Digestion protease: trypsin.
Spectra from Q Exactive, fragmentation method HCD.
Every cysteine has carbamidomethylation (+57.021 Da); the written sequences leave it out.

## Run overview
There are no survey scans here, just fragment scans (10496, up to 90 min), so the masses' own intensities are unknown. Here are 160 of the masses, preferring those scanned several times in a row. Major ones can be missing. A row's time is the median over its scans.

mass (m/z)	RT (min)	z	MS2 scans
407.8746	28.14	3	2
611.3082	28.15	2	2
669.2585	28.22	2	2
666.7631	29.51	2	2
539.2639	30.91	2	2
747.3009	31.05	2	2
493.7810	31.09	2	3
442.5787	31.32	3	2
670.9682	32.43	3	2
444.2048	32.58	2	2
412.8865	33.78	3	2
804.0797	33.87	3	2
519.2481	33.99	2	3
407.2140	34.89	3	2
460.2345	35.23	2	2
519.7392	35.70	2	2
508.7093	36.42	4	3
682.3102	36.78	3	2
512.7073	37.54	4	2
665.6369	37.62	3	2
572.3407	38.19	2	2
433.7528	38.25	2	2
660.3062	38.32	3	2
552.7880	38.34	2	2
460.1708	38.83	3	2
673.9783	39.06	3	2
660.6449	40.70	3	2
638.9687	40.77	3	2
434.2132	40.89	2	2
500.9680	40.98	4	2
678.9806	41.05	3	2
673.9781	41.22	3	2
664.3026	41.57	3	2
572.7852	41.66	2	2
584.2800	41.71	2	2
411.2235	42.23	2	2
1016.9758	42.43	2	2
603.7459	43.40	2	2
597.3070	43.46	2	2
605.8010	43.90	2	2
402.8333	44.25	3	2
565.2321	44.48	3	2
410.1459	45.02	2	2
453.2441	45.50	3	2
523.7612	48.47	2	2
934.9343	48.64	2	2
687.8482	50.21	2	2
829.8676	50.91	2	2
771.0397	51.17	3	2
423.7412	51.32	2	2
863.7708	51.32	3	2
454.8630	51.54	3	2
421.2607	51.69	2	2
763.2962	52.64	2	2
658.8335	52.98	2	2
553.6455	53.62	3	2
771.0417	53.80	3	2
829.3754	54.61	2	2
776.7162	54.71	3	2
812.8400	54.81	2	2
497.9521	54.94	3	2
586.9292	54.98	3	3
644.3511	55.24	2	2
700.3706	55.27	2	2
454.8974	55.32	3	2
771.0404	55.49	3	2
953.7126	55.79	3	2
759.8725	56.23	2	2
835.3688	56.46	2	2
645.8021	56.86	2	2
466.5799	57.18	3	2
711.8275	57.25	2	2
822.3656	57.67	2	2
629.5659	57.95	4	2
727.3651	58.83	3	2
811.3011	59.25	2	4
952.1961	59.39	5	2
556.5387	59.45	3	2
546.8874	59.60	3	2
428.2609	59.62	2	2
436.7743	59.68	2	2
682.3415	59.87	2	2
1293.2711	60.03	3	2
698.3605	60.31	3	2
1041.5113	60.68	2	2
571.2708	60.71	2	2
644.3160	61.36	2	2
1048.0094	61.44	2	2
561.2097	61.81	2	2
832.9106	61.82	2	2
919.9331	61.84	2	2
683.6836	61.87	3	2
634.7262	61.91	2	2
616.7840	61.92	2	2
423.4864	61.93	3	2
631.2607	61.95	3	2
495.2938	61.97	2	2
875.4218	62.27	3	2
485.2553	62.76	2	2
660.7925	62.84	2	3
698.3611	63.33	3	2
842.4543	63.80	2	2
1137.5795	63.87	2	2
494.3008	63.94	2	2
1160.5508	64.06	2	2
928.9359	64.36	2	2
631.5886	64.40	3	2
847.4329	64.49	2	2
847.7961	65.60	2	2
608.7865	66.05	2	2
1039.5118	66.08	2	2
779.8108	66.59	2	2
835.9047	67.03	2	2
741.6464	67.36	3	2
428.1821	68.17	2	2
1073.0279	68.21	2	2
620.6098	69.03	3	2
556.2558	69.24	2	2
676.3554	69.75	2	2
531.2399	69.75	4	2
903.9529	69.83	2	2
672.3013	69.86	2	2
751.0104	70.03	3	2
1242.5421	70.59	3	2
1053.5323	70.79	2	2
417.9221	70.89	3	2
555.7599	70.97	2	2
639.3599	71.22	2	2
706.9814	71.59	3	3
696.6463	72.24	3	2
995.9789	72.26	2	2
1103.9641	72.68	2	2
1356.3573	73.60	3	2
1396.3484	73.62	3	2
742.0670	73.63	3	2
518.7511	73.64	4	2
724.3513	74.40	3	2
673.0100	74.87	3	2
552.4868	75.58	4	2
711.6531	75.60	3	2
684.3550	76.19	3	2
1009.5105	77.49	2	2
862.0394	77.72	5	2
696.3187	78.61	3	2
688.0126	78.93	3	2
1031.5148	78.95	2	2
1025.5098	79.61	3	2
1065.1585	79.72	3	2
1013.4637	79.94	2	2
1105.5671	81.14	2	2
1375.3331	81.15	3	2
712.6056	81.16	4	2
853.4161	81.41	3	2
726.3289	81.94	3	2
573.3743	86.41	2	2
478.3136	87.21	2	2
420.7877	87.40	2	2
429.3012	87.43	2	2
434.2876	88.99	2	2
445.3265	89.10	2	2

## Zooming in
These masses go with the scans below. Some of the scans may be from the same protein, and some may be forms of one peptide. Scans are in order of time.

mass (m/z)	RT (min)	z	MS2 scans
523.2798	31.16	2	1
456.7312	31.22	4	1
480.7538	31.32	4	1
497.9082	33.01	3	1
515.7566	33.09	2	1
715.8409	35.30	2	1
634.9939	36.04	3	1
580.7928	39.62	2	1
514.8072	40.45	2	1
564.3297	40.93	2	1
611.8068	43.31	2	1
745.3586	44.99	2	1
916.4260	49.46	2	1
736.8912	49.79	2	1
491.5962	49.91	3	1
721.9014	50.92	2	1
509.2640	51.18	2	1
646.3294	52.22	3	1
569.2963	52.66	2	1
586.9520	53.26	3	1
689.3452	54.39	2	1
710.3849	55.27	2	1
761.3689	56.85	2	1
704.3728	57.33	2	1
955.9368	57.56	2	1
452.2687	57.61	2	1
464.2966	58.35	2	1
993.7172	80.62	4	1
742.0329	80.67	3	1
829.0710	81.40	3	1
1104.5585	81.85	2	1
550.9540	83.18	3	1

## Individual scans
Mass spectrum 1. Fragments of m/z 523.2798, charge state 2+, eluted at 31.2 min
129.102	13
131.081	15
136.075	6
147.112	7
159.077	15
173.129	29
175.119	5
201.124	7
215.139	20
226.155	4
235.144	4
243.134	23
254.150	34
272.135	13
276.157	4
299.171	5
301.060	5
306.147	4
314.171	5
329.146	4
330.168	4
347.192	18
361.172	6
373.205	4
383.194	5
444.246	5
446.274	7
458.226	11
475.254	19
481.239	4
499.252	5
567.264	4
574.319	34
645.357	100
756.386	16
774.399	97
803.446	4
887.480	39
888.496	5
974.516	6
Ions assigned: 147.112 = y1 +K; 276.157 = y2 +E; 347.192 = y3 +A; 475.254 = y4 +Q; 574.319 = y5 +V; 645.357 = y6 +A; 774.399 = y7 +E; 887.480 = y8 +L; 444.246 = y8(2+); 974.516 = y9 +S; 159.077 = b2 +AS; 129.102 = y1-H2O; 330.168 = y3-NH3; 458.226 = y4-NH3; 756.386 = y7-H2O; 254.150 = b3-H2O; 383.194 = b4-H2O; 131.081 = a2; 173.129 = internal SL-CO; 201.124 = internal SL; 215.139 = internal LE-CO; 243.134 = internal LE; 299.171 = internal AVQ; 314.171 = internal LEA; 329.146 = internal QAE
Proposed sequence: ASLEAVQAEK
Probability: 0.99

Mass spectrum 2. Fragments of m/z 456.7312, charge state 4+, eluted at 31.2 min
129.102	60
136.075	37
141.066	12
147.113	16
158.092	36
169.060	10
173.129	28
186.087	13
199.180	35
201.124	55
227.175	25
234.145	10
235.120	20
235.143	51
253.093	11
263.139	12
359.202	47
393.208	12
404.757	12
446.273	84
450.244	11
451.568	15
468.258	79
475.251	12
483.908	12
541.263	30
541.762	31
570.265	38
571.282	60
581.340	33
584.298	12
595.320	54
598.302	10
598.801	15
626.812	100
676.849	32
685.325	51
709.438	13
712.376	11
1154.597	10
Ions assigned: 147.113 = y1 +K; 234.145 = y2 +S; 468.258 = y4 +PH; 581.340 = y5 +L; 709.438 = y6 +K; 404.757 = y7(2+) +V; 595.320 = y10(2+) +HDE; 676.849 = y11(2+) +Y; 451.568 = y11(3+); 712.376 = y12(2+) +A; 475.251 = y12(3+); 186.087 = b2 +NA; 129.102 = y1-H2O; 450.244 = y4-H2O; 169.060 = b2-NH3; 158.092 = a2; 136.075 = Y immonium
Proposed sequence: NANTAYHDEVKLPHSK
Probability: 0.99

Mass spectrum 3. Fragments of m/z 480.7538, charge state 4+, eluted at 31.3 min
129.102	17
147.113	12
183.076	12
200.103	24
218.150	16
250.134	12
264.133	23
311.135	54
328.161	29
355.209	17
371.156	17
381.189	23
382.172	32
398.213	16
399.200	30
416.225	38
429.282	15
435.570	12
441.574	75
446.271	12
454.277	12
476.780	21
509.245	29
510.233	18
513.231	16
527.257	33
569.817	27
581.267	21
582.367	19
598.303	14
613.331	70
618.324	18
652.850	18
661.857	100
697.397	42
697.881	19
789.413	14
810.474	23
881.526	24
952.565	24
Ions assigned: 147.113 = y1 +K; 218.150 = y2 +A; 355.209 = y3 +H; 454.277 = y4 +V; 582.367 = y5 +K; 697.397 = y6 +D; 810.474 = y7 +I; 881.526 = y8 +A; 952.565 = y9 +A; 476.780 = y9(2+); 569.817 = y11(2+) +GE; 613.331 = y12(2+) +S; 661.857 = y13(2+) +P; 441.574 = y13(3+); 200.103 = b2 +QA; 328.161 = b3 +Q; 399.200 = b4 +A; 527.257 = b5 +Q; 129.102 = y1-H2O; 652.850 = y13-H2O(2+); 183.076 = b2-NH3; 311.135 = b3-NH3; 381.189 = b4-H2O; 382.172 = b4-NH3; 509.245 = b5-H2O; 510.233 = b5-NH3; 581.267 = b6-NH3; 371.156 = internal PSGE; 513.231 = internal PSGEAA
Proposed sequence: QAQAQAPSGEAAIDKVHAK
Probability: 0.99

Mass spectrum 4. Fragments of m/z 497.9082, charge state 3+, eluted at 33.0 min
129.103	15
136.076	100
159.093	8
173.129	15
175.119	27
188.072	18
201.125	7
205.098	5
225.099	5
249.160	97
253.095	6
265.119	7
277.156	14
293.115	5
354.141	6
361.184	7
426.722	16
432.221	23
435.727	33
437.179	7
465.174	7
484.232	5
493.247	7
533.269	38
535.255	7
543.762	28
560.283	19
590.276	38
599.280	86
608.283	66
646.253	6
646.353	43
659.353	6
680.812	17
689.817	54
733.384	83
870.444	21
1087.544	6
Ions assigned: 175.119 = y1 +R; 361.184 = y3 +GE; 432.221 = y4 +A; 533.269 = y5 +T; 646.353 = y6 +L; 733.384 = y7 +S; 870.444 = y8 +H; 435.727 = y8(2+); 543.762 = y10(2+) +TD; 608.283 = y11(2+) +E; 689.817 = y12(2+) +Y; 277.156 = b2 +LY; 426.722 = y8-H2O(2+); 484.232 = y9-H2O(2+); 535.255 = y10-NH3(2+); 599.280 = y11-H2O(2+); 680.812 = y12-H2O(2+); 249.160 = a2; 173.129 = internal SL-CO; 201.125 = internal SL; 225.099 = internal HS; 253.095 = internal DH; 265.119 = internal YE-CO; 293.115 = internal YE; 354.141 = internal TDH; 136.076 = Y immonium
Proposed sequence: LYETDHSLTAGER
Probability: 0.99

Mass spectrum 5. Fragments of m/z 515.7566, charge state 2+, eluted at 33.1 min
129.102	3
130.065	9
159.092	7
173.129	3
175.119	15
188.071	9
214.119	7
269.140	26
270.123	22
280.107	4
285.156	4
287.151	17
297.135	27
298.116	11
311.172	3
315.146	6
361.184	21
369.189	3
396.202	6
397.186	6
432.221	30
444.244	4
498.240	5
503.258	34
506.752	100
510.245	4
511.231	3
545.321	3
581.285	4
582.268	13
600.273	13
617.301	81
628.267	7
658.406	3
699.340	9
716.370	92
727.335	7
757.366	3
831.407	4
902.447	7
Ions assigned: 175.119 = y1 +R; 361.184 = y3 +GE; 432.221 = y4 +A; 503.258 = y5 +A; 617.301 = y6 +N; 716.370 = y7 +V; 902.447 = y8 +W; 315.146 = b2 +QW; 600.273 = y6-NH3; 699.340 = y7-NH3; 297.135 = b2-H2O; 298.116 = b2-NH3; 396.202 = b3-H2O; 397.186 = b3-NH3; 510.245 = b4-H2O; 511.231 = b4-NH3; 581.285 = b5-H2O; 582.268 = b5-NH3; 287.151 = a2; 506.752 = precursor-H2O(2+); 214.119 = internal VN; 285.156 = internal VNA; 159.092 = W immonium
Proposed sequence: QWVNAAGER
Probability: 0.99

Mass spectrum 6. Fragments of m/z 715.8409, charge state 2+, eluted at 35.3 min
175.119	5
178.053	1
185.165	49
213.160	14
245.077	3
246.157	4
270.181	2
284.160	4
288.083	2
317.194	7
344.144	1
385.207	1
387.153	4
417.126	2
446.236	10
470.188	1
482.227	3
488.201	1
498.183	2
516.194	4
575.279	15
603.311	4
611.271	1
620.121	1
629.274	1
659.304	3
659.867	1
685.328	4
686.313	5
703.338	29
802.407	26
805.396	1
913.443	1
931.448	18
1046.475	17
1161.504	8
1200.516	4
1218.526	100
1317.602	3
Ions assigned: 175.119 = y1 +R; 246.157 = y2 +A; 317.194 = y3 +A; 446.236 = y4 +E; 575.279 = y5 +E; 703.338 = y6 +Q; 802.407 = y7 +V; 931.448 = y8 +E; 1046.475 = y9 +D; 1161.504 = y10 +D; 1218.526 = y11 +G; 1317.602 = y12 +V; 659.304 = y12(2+); 213.160 = b2 +LV; 270.181 = b3 +G; 385.207 = b4 +D; 629.274 = b6 +DE; 685.328 = y6-H2O; 686.313 = y6-NH3; 913.443 = y8-H2O; 1200.516 = y11-H2O; 482.227 = b5-H2O; 611.271 = b6-H2O; 185.165 = a2; 245.077 = internal DE; 288.083 = internal GDD; 344.144 = internal DEV; 387.153 = internal QEE; 417.126 = internal GDDE
Proposed sequence: LVGDDEVQEEAAR
Probability: 0.99

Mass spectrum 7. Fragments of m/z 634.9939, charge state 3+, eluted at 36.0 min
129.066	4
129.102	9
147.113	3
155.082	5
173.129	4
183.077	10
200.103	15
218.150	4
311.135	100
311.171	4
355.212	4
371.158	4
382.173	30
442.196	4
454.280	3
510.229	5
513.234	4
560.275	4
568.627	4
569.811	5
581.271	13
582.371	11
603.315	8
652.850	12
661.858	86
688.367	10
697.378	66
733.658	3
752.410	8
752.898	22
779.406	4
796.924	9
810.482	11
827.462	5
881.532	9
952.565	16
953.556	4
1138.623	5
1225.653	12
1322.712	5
Against scan 3, the neutral mass is about 17.03 Da lighter. The peaks in common include scan 3's y3, y4, y5, y7, y8, y9, y11(2+) and y13(2+). Moved by the same mass: scan 3's b2 to 183.077, b3 to 311.135, b4 to 382.173, b5 to 510.229.
Ions assigned: 147.113 = y1 +K; 218.150 = y2 +A; 355.212 = y3 +H; 454.280 = y4 +V; 582.371 = y5 +K; 810.482 = y7 +ID; 881.532 = y8 +A; 952.565 = y9 +A; 1138.623 = y11 +GE; 569.811 = y11(2+); 1225.653 = y12 +S; 1322.712 = y13 +P; 661.858 = y13(2+); 697.378 = y14(2+) +A; 796.924 = y16(2+) +AQ; 183.077 = b2 +(pyro)-QA; 311.135 = b3 +Q; 382.173 = b4 +A; 510.229 = b5 +Q; 581.271 = b6 +A; 129.102 = y1-H2O; 652.850 = y13-H2O(2+); 688.367 = y14-H2O(2+); 752.410 = y15-H2O(2+); 752.898 = y15-NH3(2+); 155.082 = a2; 200.103 = internal AQ; 371.158 = internal PSGE; 442.196 = internal PSGEA; 513.234 = internal PSGEAA
Proposed sequence: (pyro)-QAQAQAPSGEAAIDKVHAK
Probability: 0.99

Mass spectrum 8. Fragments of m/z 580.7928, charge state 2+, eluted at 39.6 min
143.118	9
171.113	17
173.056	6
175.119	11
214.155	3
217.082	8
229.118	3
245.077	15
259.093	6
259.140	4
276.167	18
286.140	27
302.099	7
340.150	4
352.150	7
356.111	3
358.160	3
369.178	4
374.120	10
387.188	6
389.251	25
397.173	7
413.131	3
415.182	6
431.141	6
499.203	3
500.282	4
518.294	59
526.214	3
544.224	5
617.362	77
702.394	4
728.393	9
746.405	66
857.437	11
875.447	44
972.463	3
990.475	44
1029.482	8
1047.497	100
Ions assigned: 175.119 = y1 +R; 276.167 = y2 +T; 389.251 = y3 +I; 518.294 = y4 +E; 617.362 = y5 +V; 746.405 = y6 +E; 875.447 = y7 +E; 990.475 = y8 +D; 1047.497 = y9 +G; 171.113 = b2 +LG; 286.140 = b3 +D; 415.182 = b4 +E; 544.224 = b5 +E; 259.140 = y2-NH3; 500.282 = y4-H2O; 728.393 = y6-H2O; 857.437 = y7-H2O; 972.463 = y8-H2O; 1029.482 = y9-H2O; 397.173 = b4-H2O; 526.214 = b5-H2O; 143.118 = a2; 387.188 = a4; 173.056 = internal GD; 217.082 = internal DE-CO; 229.118 = internal EV; 245.077 = internal DE; 259.093 = internal EE; 302.099 = internal GDE; 340.150 = internal EEV-H2O; 356.111 = internal DEE-H2O; 358.160 = internal EEV; 374.120 = internal DEE; 431.141 = internal GDEE
Proposed sequence: LGDEEVEITR
Probability: 0.99

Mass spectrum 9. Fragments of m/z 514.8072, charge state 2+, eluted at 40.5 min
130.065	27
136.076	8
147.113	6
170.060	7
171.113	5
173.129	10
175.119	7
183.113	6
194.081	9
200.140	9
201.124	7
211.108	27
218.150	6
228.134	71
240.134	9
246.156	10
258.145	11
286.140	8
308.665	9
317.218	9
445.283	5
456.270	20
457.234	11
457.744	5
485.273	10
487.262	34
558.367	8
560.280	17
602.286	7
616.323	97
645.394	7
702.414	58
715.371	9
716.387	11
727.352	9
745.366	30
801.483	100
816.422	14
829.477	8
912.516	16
Ions assigned: 147.113 = y1 +K; 218.150 = y2 +A; 317.218 = y3 +V; 558.367 = y5 +LQ; 645.394 = y6 +S; 702.414 = y7 +G; 801.483 = y8 +V; 228.134 = b2 +VQ; 201.124 = y2-NH3; 912.516 = y9-NH3; 456.270 = y9-H2O(2+); 211.108 = b2-NH3; 200.140 = a2; 171.113 = internal VA; 240.134 = internal GSL-H2O; 258.145 = internal GSL
Proposed sequence: VQVGSLQVAK
Probability: 0.99

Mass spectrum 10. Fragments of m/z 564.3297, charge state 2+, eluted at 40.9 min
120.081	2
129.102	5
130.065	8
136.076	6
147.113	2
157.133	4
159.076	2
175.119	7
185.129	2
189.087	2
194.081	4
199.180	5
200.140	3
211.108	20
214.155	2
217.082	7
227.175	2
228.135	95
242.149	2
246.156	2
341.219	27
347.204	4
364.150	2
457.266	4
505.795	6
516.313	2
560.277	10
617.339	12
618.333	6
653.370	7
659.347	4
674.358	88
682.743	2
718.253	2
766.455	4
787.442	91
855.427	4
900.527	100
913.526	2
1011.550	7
Ions assigned: 175.119 = y1 +R; 347.204 = y3 +AT; 617.339 = y6 +GNV; 674.358 = y7 +G; 787.442 = y8 +I; 900.527 = y9 +I; 228.135 = b2 +VQ; 341.219 = b3 +I; 1011.550 = y10-NH3; 505.795 = y10-H2O(2+); 211.108 = b2-NH3; 200.140 = a2; 199.180 = internal II-CO; 214.155 = internal QI-CO; 227.175 = internal II; 242.149 = internal QI
Proposed sequence: VQIIGGNVATR
Probability: 0.99
Probable co-eluting peptide: SEFLHQLQK, charge 2, m/z 565.30; its peaks: 147.113 = y1; 217.082 = b2; 364.150 = b3; 516.313 = y4; 653.370 = y5; 766.455 = y6; 913.526 = y7

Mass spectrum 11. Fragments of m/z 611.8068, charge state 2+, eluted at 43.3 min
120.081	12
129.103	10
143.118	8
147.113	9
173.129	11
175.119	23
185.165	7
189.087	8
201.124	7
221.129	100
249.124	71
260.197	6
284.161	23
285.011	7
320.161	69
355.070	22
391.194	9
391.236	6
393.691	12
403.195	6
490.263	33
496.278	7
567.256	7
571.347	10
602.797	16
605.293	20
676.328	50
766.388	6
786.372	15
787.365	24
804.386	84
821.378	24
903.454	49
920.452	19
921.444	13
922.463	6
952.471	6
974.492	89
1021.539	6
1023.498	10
Ions assigned: 175.119 = y1 +R; 391.194 = y3 +TD; 490.263 = y4 +V; 605.293 = y5 +D; 676.328 = y6 +A; 804.386 = y7 +Q; 903.454 = y8 +V; 974.492 = y9 +A; 249.124 = b2 +TF; 320.161 = b3 +A; 786.372 = y7-H2O; 787.365 = y7-NH3; 393.691 = y7-H2O(2+); 221.129 = a2; 602.797 = precursor-H2O(2+); 173.129 = internal VT-CO; 201.124 = internal VT; 120.081 = F immonium
Proposed sequence: TFAVQADVTDR
Probability: 0.99

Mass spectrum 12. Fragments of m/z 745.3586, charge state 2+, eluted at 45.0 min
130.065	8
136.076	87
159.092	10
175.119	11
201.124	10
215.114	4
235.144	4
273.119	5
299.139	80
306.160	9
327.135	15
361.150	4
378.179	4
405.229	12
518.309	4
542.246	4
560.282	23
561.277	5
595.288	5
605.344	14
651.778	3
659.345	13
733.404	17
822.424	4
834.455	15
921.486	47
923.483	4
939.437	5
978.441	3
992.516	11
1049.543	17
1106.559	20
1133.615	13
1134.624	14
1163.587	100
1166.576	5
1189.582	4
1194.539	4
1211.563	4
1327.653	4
Ions assigned: 175.119 = y1 +R; 306.160 = y2 +M; 405.229 = y3 +V; 518.309 = y4 +I; 605.344 = y5 +S; 733.404 = y6 +Q; 834.455 = y7 +T; 921.486 = y8 +S; 992.516 = y9 +A; 1049.543 = y10 +G; 1106.559 = y11 +G; 1163.587 = y12 +G; 327.135 = b2 +YY; 299.139 = a2; 201.124 = internal SI; 273.119 = internal GGAS; 136.076 = Y immonium
Proposed sequence: YYGGGASTQSIVMR
Probability: 0.99

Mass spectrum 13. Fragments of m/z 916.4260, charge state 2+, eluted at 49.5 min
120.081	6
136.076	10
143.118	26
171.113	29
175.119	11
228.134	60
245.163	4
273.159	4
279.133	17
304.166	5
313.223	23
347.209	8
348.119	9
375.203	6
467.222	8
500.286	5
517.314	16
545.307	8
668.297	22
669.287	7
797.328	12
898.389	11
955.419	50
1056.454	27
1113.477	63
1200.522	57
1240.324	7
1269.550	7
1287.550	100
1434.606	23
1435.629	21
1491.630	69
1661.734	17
Ions assigned: 175.119 = y1 +R; 304.166 = y2 +E; 467.222 = y3 +Y; 668.297 = y5 +SN; 797.328 = y6 +E; 898.389 = y7 +T; 955.419 = y8 +G; 1056.454 = y9 +T; 1113.477 = y10 +G; 1200.522 = y11 +S; 1287.550 = y12 +S; 1434.606 = y13 +F; 1491.630 = y14 +G; 1661.734 = y16 +GL; 171.113 = b2 +AV; 228.134 = b3 +G; 545.307 = b6 +LGF; 1269.550 = y12-H2O; 143.118 = a2; 517.314 = a6; 375.203 = internal GLGF; 120.081 = F immonium; 136.076 = Y immonium
Proposed sequence: AVGLGFSSGTGTESNYER
Probability: 0.99

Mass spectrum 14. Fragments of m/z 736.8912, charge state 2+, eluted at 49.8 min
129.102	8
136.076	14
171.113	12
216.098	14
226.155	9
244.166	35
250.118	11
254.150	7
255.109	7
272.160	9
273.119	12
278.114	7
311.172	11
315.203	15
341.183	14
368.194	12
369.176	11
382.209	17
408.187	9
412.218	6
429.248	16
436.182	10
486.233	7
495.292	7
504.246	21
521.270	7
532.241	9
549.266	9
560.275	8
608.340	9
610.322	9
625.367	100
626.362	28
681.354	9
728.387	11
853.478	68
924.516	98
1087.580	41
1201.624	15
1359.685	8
Ions assigned: 244.166 = y2 +PK; 315.203 = y3 +A; 429.248 = y4 +N; 625.367 = y6 +PV; 853.478 = y8 +DL; 924.516 = y9 +A; 1087.580 = y10 +Y; 1201.624 = y11 +N; 1359.685 = y13 +GT; 171.113 = b2 +IG; 272.160 = b3 +T; 549.266 = b5 +NY; 129.102 = y1-H2O; 226.155 = y2-H2O; 412.218 = y4-NH3; 608.340 = y6-NH3; 254.150 = b3-H2O; 368.194 = b4-H2O; 369.176 = b4-NH3; 532.241 = b5-NH3; 521.270 = a5; 216.098 = internal TN; 250.118 = internal NY-CO; 255.109 = internal GTN-H2O; 273.119 = internal GTN; 278.114 = internal NY; 311.172 = internal PVN; 382.209 = internal PVNA; 436.182 = internal GTNY; 136.076 = Y immonium
Proposed sequence: IGTNYADLPVNAPK
Probability: 0.99

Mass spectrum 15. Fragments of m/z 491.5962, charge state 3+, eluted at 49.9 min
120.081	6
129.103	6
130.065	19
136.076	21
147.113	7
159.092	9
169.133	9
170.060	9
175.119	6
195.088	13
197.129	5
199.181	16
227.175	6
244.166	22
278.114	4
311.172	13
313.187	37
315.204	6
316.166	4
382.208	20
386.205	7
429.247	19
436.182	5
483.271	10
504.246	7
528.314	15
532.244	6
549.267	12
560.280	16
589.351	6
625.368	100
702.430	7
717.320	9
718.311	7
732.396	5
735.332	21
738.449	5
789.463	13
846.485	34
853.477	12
The same neutral mass as scan 14, in a different charge state and at about the same time. The peaks in common include scan 14's b5, y2, y3, y4, y6 and y8.
Ions assigned: 147.113 = y1 +K; 244.166 = y2 +P; 315.204 = y3 +A; 429.247 = y4 +N; 528.314 = y5 +V; 625.368 = y6 +P; 313.187 = y6(2+); 738.449 = y7 +L; 853.477 = y8 +D; 386.205 = b4; 549.267 = b5 +Y; 735.332 = b7 +AD; 129.103 = y1-H2O; 532.244 = b5-NH3; 717.320 = b7-H2O; 718.311 = b7-NH3; 169.133 = internal PV-CO; 197.129 = internal PV; 278.114 = internal NY; 311.172 = internal PVN; 382.208 = internal PVNA; 436.182 = internal GTNY; 136.076 = Y immonium
Proposed sequence: IGTNYADLPVNAPK
Probability: 0.99

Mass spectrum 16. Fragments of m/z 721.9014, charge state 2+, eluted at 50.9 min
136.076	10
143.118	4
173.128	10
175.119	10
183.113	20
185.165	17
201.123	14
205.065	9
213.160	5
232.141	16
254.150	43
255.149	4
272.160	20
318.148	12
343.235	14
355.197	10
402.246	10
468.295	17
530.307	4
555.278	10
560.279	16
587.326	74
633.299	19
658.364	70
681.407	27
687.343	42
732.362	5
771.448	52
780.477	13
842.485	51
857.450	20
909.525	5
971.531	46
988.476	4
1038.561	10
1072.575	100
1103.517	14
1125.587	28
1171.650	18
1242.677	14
Ions assigned: 175.119 = y1 +R; 232.141 = y2 +G; 402.246 = y4 +AV; 530.307 = y5 +Q; 587.326 = y6 +G; 658.364 = y7 +A; 771.448 = y8 +L; 842.485 = y9 +A; 971.531 = y10 +E; 1072.575 = y11 +T; 1171.650 = y12 +V; 1242.677 = y13 +A; 201.123 = b2 +VT; 272.160 = b3 +A; 183.113 = b2-H2O; 254.150 = b3-H2O; 173.128 = a2
Proposed sequence: VTAVTEALAGQAVGR
Probability: 0.99

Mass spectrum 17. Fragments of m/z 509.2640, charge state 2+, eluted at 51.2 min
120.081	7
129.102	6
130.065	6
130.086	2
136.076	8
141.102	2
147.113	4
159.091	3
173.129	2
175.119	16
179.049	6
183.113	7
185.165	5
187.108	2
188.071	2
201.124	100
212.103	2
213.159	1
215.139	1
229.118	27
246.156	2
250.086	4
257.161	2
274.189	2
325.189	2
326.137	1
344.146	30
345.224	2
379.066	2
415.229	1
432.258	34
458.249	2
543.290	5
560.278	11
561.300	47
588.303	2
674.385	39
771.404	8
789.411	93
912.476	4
Ions assigned: 175.119 = y1 +R; 274.189 = y2 +V; 345.224 = y3 +A; 432.258 = y4 +S; 561.300 = y5 +E; 674.385 = y6 +L; 789.411 = y7 +D; 229.118 = b2 +DL; 344.146 = b3 +D; 257.161 = y2-NH3; 415.229 = y4-NH3; 543.290 = y5-H2O; 771.404 = y7-H2O; 326.137 = b3-H2O; 201.124 = a2
Proposed sequence: DLDLESAVR
Probability: 0.99

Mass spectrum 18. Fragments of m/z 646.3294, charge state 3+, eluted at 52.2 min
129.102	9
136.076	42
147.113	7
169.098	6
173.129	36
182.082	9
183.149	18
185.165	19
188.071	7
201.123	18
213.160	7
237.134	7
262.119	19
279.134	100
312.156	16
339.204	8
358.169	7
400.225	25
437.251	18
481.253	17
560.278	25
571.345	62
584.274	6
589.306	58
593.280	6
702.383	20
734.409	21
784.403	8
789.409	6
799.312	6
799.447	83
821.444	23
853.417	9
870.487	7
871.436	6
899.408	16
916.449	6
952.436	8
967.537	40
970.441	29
Ions assigned: 589.306 = y5; 702.383 = y6 +I; 799.447 = y7 +P; 400.225 = y7(2+); 870.487 = y8 +A; 967.537 = y9 +P; 358.169 = b5; 899.408 = b10; 970.441 = b11 +A; 952.436 = b11-H2O; 312.156 = internal VDP
Proposed sequence: SGGGVDPLTDAPAPISAQQR
Probability: 0.90

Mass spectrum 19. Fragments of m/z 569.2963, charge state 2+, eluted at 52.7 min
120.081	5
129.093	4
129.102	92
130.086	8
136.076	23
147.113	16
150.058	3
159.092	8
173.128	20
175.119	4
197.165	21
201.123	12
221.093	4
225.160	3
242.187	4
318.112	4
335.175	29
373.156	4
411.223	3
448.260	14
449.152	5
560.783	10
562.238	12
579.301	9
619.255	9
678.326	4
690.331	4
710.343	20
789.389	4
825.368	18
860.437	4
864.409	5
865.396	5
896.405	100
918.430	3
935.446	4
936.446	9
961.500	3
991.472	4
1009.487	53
Ions assigned: 147.113 = y1 +K; 335.175 = y3 +GM; 448.260 = y4 +I; 579.301 = y5 +M; 710.343 = y6 +M; 825.368 = y7 +D; 896.405 = y8 +A; 1009.487 = y9 +I; 242.187 = b2 +KI; 690.331 = b6; 860.437 = b8 +IG; 991.472 = b9 +M; 129.102 = y1-H2O; 130.086 = y1-NH3; 225.160 = b2-NH3; 411.223 = b4-NH3; 560.783 = precursor-NH3(2+); 318.112 = internal ADM; 449.152 = internal ADMM
Proposed sequence: KIADMMIGMK
Probability: 0.99

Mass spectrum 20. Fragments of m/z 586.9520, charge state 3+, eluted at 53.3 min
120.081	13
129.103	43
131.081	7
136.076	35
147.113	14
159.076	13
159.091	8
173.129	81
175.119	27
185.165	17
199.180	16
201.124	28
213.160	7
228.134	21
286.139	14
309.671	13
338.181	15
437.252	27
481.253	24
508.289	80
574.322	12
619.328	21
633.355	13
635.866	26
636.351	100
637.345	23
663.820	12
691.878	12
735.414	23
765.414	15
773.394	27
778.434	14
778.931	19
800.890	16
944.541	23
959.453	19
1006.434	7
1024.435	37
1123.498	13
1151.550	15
Ions assigned: 175.119 = y1 +R; 338.181 = y2 +Y; 437.252 = y3 +V; 508.289 = y4 +A; 636.351 = y5 +Q; 735.414 = y6 +V; 1151.550 = y9 +DWD; 800.890 = y13(2+); 159.076 = b2 +GT; 1024.435 = b9; 1123.498 = b10 +V; 619.328 = y5-NH3; 1006.434 = b9-H2O; 131.081 = a2; 228.134 = internal VQ; 136.076 = Y immonium; 159.091 = W immonium
Proposed sequence: GTGTYKDWDVQAVYR
Probability: 0.99

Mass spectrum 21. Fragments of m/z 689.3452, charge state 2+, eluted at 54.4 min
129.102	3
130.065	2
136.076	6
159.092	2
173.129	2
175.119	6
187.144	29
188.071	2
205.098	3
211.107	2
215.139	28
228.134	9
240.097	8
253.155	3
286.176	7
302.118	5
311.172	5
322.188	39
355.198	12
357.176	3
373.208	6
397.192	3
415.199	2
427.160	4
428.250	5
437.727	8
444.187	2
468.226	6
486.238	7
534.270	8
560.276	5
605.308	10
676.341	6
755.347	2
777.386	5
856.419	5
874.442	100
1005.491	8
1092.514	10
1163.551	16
Ions assigned: 175.119 = y1 +R; 322.188 = y2 +F; 534.270 = y4 +PD; 605.308 = y5 +A; 676.341 = y6 +A; 777.386 = y7 +T; 874.442 = y8 +P; 437.727 = y8(2+); 1005.491 = y9 +M; 1092.514 = y10 +S; 1163.551 = y11 +A; 215.139 = b2 +TL; 286.176 = b3 +A; 373.208 = b4 +S; 355.198 = b4-H2O; 486.238 = b5-H2O; 187.144 = a2
Proposed sequence: TLASMPTAAPDFR
Probability: 0.99

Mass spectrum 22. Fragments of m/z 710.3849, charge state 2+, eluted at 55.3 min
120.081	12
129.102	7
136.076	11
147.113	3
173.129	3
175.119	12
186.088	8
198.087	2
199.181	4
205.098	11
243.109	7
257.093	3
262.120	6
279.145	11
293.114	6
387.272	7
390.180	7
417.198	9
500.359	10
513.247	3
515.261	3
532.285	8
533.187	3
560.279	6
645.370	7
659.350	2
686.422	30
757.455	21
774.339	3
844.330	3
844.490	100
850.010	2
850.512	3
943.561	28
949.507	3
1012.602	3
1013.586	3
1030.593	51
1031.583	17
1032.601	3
Ions assigned: 175.119 = y1 +R; 387.272 = y3 +LV; 500.359 = y4 +I; 686.422 = y6 +GE; 757.455 = y7 +A; 844.490 = y8 +S; 943.561 = y9 +V; 1030.593 = y10 +S; 205.098 = b2 +FG; 262.120 = b3 +G; 390.180 = b4 +Q; 774.339 = b9-NH3; 186.088 = internal GQ; 243.109 = internal GGQ; 120.081 = F immonium
Proposed sequence: FGGQSVSAGEILVR
Probability: 0.99

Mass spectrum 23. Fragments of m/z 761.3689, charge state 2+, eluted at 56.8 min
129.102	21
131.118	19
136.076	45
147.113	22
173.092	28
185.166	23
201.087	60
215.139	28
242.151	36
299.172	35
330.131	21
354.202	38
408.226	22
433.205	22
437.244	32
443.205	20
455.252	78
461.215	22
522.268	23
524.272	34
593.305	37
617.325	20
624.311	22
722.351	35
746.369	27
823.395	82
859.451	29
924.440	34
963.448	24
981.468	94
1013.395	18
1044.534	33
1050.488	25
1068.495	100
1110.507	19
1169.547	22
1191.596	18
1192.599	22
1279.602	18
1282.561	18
Ions assigned: 147.113 = y1 +K; 433.205 = y4 +DNG; 617.325 = y6 +AL; 746.369 = y7 +E; 859.451 = y8 +L; 1044.534 = y10 +GQ; 1191.596 = y11 +F; 201.087 = b2 +AE; 330.131 = b3 +E; 129.102 = y1-H2O; 173.092 = a2; 299.172 = internal GQL; 1192.599 = y11 iso1
Proposed sequence: AEEFGQLEALDNGK with an M+1 precursor
Probability: 0.99

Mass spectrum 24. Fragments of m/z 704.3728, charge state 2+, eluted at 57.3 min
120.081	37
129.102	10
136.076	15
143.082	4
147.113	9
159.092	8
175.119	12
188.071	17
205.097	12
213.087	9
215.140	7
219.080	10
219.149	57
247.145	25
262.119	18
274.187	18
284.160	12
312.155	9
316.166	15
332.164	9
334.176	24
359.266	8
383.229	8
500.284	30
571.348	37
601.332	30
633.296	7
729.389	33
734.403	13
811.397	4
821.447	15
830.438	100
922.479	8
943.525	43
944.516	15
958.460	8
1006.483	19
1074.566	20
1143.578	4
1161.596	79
Ions assigned: 175.119 = y1 +R; 274.187 = y2 +V; 500.284 = y4 +PE; 601.332 = y5 +T; 729.389 = y6 +Q; 830.438 = y7 +T; 943.525 = y8 +L; 1074.566 = y9 +M; 1161.596 = y10 +S; 247.145 = b2 +FV; 334.176 = b3 +S; 1143.578 = y10-H2O; 316.166 = b3-H2O; 219.149 = a2; 215.140 = internal LT; 219.080 = internal SM; 332.164 = internal SML; 120.081 = F immonium
Proposed sequence: FVSMLTQTPEVR
Probability: 0.90

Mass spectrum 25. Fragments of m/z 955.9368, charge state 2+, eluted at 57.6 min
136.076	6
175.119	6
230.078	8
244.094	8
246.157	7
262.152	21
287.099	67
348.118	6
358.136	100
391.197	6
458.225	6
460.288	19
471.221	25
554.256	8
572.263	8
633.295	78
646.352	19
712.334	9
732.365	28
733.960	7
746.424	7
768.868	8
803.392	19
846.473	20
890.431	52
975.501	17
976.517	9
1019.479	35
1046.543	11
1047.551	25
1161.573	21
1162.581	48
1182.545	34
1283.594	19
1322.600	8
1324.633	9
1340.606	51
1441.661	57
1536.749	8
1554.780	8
Ions assigned: 175.119 = y1 +R; 246.157 = y2 +A; 460.288 = y4 +TL; 646.352 = y6 +AD; 846.473 = y8 +TV; 975.501 = y9 +E; 1046.543 = y10 +A; 1161.573 = y11 +D; 1324.633 = y12 +Y; 136.076 = Y immonium; 1047.551 = y10 iso1; 1162.581 = y11 iso1
Proposed sequence: GGSDGPNYDAETVADTLAR with an M+2 precursor
Probability: 0.90

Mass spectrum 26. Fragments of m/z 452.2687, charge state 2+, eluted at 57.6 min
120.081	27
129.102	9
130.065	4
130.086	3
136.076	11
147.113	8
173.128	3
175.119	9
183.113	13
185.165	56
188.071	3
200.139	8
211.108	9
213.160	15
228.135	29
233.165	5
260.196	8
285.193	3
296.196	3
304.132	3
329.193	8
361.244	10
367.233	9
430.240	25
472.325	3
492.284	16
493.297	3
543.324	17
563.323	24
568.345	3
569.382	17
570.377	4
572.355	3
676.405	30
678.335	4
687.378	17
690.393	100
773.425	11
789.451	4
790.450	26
Ions assigned: 147.113 = y1 +K; 260.196 = y2 +L; 361.244 = y3 +T; 492.284 = y4 +M; 563.323 = y5 +A; 676.405 = y6 +L; 790.450 = y7 +N; 228.135 = b2 +LN; 129.102 = y1-H2O; 130.086 = y1-NH3; 773.425 = y7-NH3; 211.108 = b2-NH3; 200.139 = a2; 304.132 = internal AMT
Proposed sequence: LNLAMTLK
Probability: 0.99

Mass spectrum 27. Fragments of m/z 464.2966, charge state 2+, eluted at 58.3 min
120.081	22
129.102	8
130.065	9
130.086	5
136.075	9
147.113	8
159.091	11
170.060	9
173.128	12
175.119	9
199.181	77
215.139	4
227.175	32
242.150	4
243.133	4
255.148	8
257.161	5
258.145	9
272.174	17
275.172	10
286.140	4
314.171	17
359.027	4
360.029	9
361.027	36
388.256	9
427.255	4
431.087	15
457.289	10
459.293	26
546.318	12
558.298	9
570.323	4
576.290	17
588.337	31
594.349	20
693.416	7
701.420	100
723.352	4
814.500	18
Ions assigned: 147.113 = y1 +K; 275.172 = y2 +Q; 388.256 = y3 +L; 459.293 = y4 +A; 588.337 = y5 +E; 701.420 = y6 +L; 814.500 = y7 +L; 227.175 = b2 +LL; 129.102 = y1-H2O; 130.086 = y1-NH3; 257.161 = y2-H2O; 258.145 = y2-NH3; 570.323 = y5-H2O; 199.181 = a2; 215.139 = internal LE-CO; 242.150 = internal LQ; 243.133 = internal LE; 314.171 = internal LEA; 427.255 = internal LLEA
Proposed sequence: LLLEALQK
Probability: 0.99

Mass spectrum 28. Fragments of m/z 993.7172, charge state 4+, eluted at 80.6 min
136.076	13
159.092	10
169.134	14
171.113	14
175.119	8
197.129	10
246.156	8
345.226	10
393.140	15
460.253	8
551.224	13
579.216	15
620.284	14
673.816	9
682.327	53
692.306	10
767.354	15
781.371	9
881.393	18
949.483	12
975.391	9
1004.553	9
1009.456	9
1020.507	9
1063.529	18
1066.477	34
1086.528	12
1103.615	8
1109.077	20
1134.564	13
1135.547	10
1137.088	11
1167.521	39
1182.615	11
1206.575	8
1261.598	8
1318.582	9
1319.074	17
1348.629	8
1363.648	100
Ions assigned: 175.119 = y1 +R; 246.156 = y2 +A; 345.226 = y3 +V; 460.253 = y4 +D; 620.284 = y5 +C; 767.354 = y6 +F; 881.393 = y7 +N; 1009.456 = y8 +Q; 1066.477 = y9 +G; 1167.521 = y10 +T; 1363.648 = y12 +PV; 682.327 = y12(2+); 781.371 = y14(2+) +PT; 393.140 = b3 +YDN; 579.216 = b4 +W; 692.306 = b5 +I; 673.816 = y12-NH3(2+); 975.391 = b8-NH3; 551.224 = a4; 169.134 = internal PV-CO; 171.113 = internal IG; 197.129 = internal PV; 136.076 = Y immonium; 159.092 = W immonium
Proposed sequence: YDNWIGNEWVAPVKGQYFENPTPVTGQNFCDVAR
Probability: 0.90

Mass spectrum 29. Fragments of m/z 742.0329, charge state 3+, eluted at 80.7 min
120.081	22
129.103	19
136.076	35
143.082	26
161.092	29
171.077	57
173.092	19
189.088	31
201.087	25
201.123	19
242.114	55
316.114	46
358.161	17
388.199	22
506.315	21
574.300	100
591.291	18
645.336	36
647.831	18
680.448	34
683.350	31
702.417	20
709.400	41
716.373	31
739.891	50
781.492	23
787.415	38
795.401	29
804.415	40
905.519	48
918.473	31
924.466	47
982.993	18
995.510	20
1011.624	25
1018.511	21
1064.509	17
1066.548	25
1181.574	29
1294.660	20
Ions assigned: 574.300 = y5; 645.336 = y6 +A; 716.373 = y7 +A; 787.415 = y8 +A; 924.466 = y9 +H; 995.510 = y10 +A; 1066.548 = y11 +A; 1181.574 = y12 +D; 591.291 = y12(2+); 1294.660 = y13 +L; 647.831 = y13(2+); 683.350 = y14(2+) +A; 739.891 = y15(2+) +L; 804.415 = y16(2+) +E; 918.473 = y18(2+) +DI; 982.993 = y19(2+) +E; 1018.511 = y20(2+) +A; 189.088 = b2 +ST; 129.103 = y1-H2O; 388.199 = y3-H2O; 795.401 = y16-H2O(2+); 171.077 = b2-H2O; 242.114 = b3-H2O; 161.092 = a2; 143.082 = internal AA; 173.092 = internal TA; 201.087 = internal AE; 316.114 = internal AED; 358.161 = internal EDI
Proposed sequence: STAEDIELALDAAHAAAPAW(ox)GK
Probability: 0.60
Close rivals: STAEDIELALDAAHAAAP(ox)AWGK, 0.10; another sequence or form, 0.30

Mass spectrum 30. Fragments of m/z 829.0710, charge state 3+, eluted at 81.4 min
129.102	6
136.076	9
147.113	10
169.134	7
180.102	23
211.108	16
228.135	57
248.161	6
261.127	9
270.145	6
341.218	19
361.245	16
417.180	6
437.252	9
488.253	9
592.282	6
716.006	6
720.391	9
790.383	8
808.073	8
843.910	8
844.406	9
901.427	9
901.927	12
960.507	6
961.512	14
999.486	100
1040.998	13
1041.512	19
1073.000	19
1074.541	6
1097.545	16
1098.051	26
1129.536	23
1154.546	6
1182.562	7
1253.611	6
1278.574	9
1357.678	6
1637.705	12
Ions assigned: 147.113 = y1 +K; 248.161 = y2 +T; 361.245 = y3 +L; 720.391 = y6 +PFD; 1357.678 = y11; 843.910 = y14(2+) +EAE; 901.427 = y15(2+) +D; 1073.000 = y18(2+) +M(ox)PV; 1129.536 = y19(2+) +I; 228.135 = b2 +VQ; 341.218 = b3 +I; 488.253 = b4 +M(ox); 999.486 = b9; 129.102 = y1-H2O; 1040.998 = y18-CH4SO(2+); 1097.545 = y19-CH4SO(2+); 211.108 = b2-NH3; 261.127 = internal IM(ox); 136.076 = Y immonium; 844.406 = y14(2+) iso1; 901.927 = y15(2+) iso1; 1098.051 = y19-CH4SO(2+) iso1
Proposed sequence: VQIM(ox)PVDEAEGYRFNPFDLTK
Probability: 0.99

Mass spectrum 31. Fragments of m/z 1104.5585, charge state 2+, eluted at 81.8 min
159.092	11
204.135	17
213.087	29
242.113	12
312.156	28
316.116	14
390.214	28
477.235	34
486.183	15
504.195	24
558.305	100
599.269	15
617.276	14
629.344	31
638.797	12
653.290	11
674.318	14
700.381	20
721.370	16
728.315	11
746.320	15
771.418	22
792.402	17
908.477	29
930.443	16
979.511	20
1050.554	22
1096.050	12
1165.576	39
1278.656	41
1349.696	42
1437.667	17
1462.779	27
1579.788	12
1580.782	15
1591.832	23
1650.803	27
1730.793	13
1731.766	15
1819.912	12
Ions assigned: 204.135 = y2 +GK; 390.214 = y3 +W; 558.305 = y5 +PA; 629.344 = y6 +A; 700.381 = y7 +A; 771.418 = y8 +A; 908.477 = y9 +H; 979.511 = y10 +A; 1050.554 = y11 +A; 1165.576 = y12 +D; 1278.656 = y13 +L; 1349.696 = y14 +A; 1462.779 = y15 +L; 1591.832 = y16 +E; 1819.912 = y18 +DI; 504.195 = b5; 617.276 = b6 +I; 746.320 = b7 +E; 930.443 = b9 +LA; 1437.667 = b14; 1650.803 = b17 +AAA; 242.113 = b3-H2O; 486.183 = b5-H2O; 599.269 = b6-H2O; 728.315 = b7-H2O; 1096.050 = precursor-NH3(2+); 316.116 = internal AED; 159.092 = W immonium
Proposed sequence: STAEDIELALDAAHAAAPAWGK
Probability: 0.90

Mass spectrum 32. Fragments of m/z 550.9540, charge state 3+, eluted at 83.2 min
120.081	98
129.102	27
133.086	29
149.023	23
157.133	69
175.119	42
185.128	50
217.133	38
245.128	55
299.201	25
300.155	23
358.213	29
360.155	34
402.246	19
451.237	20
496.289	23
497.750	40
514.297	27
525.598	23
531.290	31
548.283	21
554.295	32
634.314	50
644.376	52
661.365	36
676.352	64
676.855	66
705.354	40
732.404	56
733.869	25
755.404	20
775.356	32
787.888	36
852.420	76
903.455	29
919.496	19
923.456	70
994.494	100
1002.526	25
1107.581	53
Ions assigned: 175.119 = y1 +R; 634.314 = y5; 705.354 = y6 +A; 852.420 = y7 +F; 923.456 = y8 +A; 994.494 = y9 +A; 497.750 = y9(2+); 1107.581 = y10 +L; 554.295 = y10(2+); 676.352 = y12(2+) +PF; 451.237 = y12(3+); 733.869 = y13(2+) +D; 185.128 = b2 +LA; 300.155 = b3 +D; 157.133 = a2; 217.133 = internal PF-CO; 245.128 = internal PF; 358.213 = internal PFL; 360.155 = internal DPF; 120.081 = F immonium; 676.855 = y12(2+) iso1
Proposed sequence: LADPFLAAFASEKDR
Probability: 0.99
Probable co-eluting peptide: HLEPALAFQLELNR, charge 3, m/z 550.97; its peaks: 402.246 = y3; 531.290 = y4; 548.283 = b5; 644.376 = y5; 661.365 = b6; 732.404 = b7; 919.496 = y7

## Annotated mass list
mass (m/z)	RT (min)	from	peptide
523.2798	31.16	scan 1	ASLEAVQAEK
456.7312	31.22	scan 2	NANTAYHDEVKLPHSK
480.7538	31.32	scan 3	QAQAQAPSGEAAIDKVHAK
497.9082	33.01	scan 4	LYETDHSLTAGER
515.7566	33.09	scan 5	QWVNAAGER
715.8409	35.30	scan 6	LVGDDEVQEEAAR
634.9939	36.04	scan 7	(pyro)-QAQAQAPSGEAAIDKVHAK
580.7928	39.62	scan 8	LGDEEVEITR
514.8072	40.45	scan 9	VQVGSLQVAK
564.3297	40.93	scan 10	VQIIGGNVATR
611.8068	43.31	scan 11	TFAVQADVTDR
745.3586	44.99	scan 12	YYGGGASTQSIVMR
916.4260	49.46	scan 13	AVGLGFSSGTGTESNYER
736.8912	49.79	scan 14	IGTNYADLPVNAPK
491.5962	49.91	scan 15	IGTNYADLPVNAPK
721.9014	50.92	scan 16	VTAVTEALAGQAVGR
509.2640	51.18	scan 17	DLDLESAVR
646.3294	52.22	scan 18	SGGGVDPLTDAPAPISAQQR
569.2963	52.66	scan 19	KIADMMIGMK
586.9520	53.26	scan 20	GTGTYKDWDVQAVYR
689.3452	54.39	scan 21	TLASMPTAAPDFR
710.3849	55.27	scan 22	FGGQSVSAGEILVR
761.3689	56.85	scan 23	AEEFGQLEALDNGK with an M+1 precursor
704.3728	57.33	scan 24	FVSMLTQTPEVR
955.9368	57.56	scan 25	GGSDGPNYDAETVADTLAR with an M+2 precursor
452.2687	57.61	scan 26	LNLAMTLK
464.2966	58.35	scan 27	LLLEALQK
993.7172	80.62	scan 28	YDNWIGNEWVAPVKGQYFENPTPVTGQNFCDVAR
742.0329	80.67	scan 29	STAEDIELALDAAHAAAPAW(ox)GK (uncertain)
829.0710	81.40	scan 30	VQIM(ox)PVDEAEGYRFNPFDLTK
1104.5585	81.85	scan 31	STAEDIELALDAAHAAAPAWGK
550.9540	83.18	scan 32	LADPFLAAFASEKDR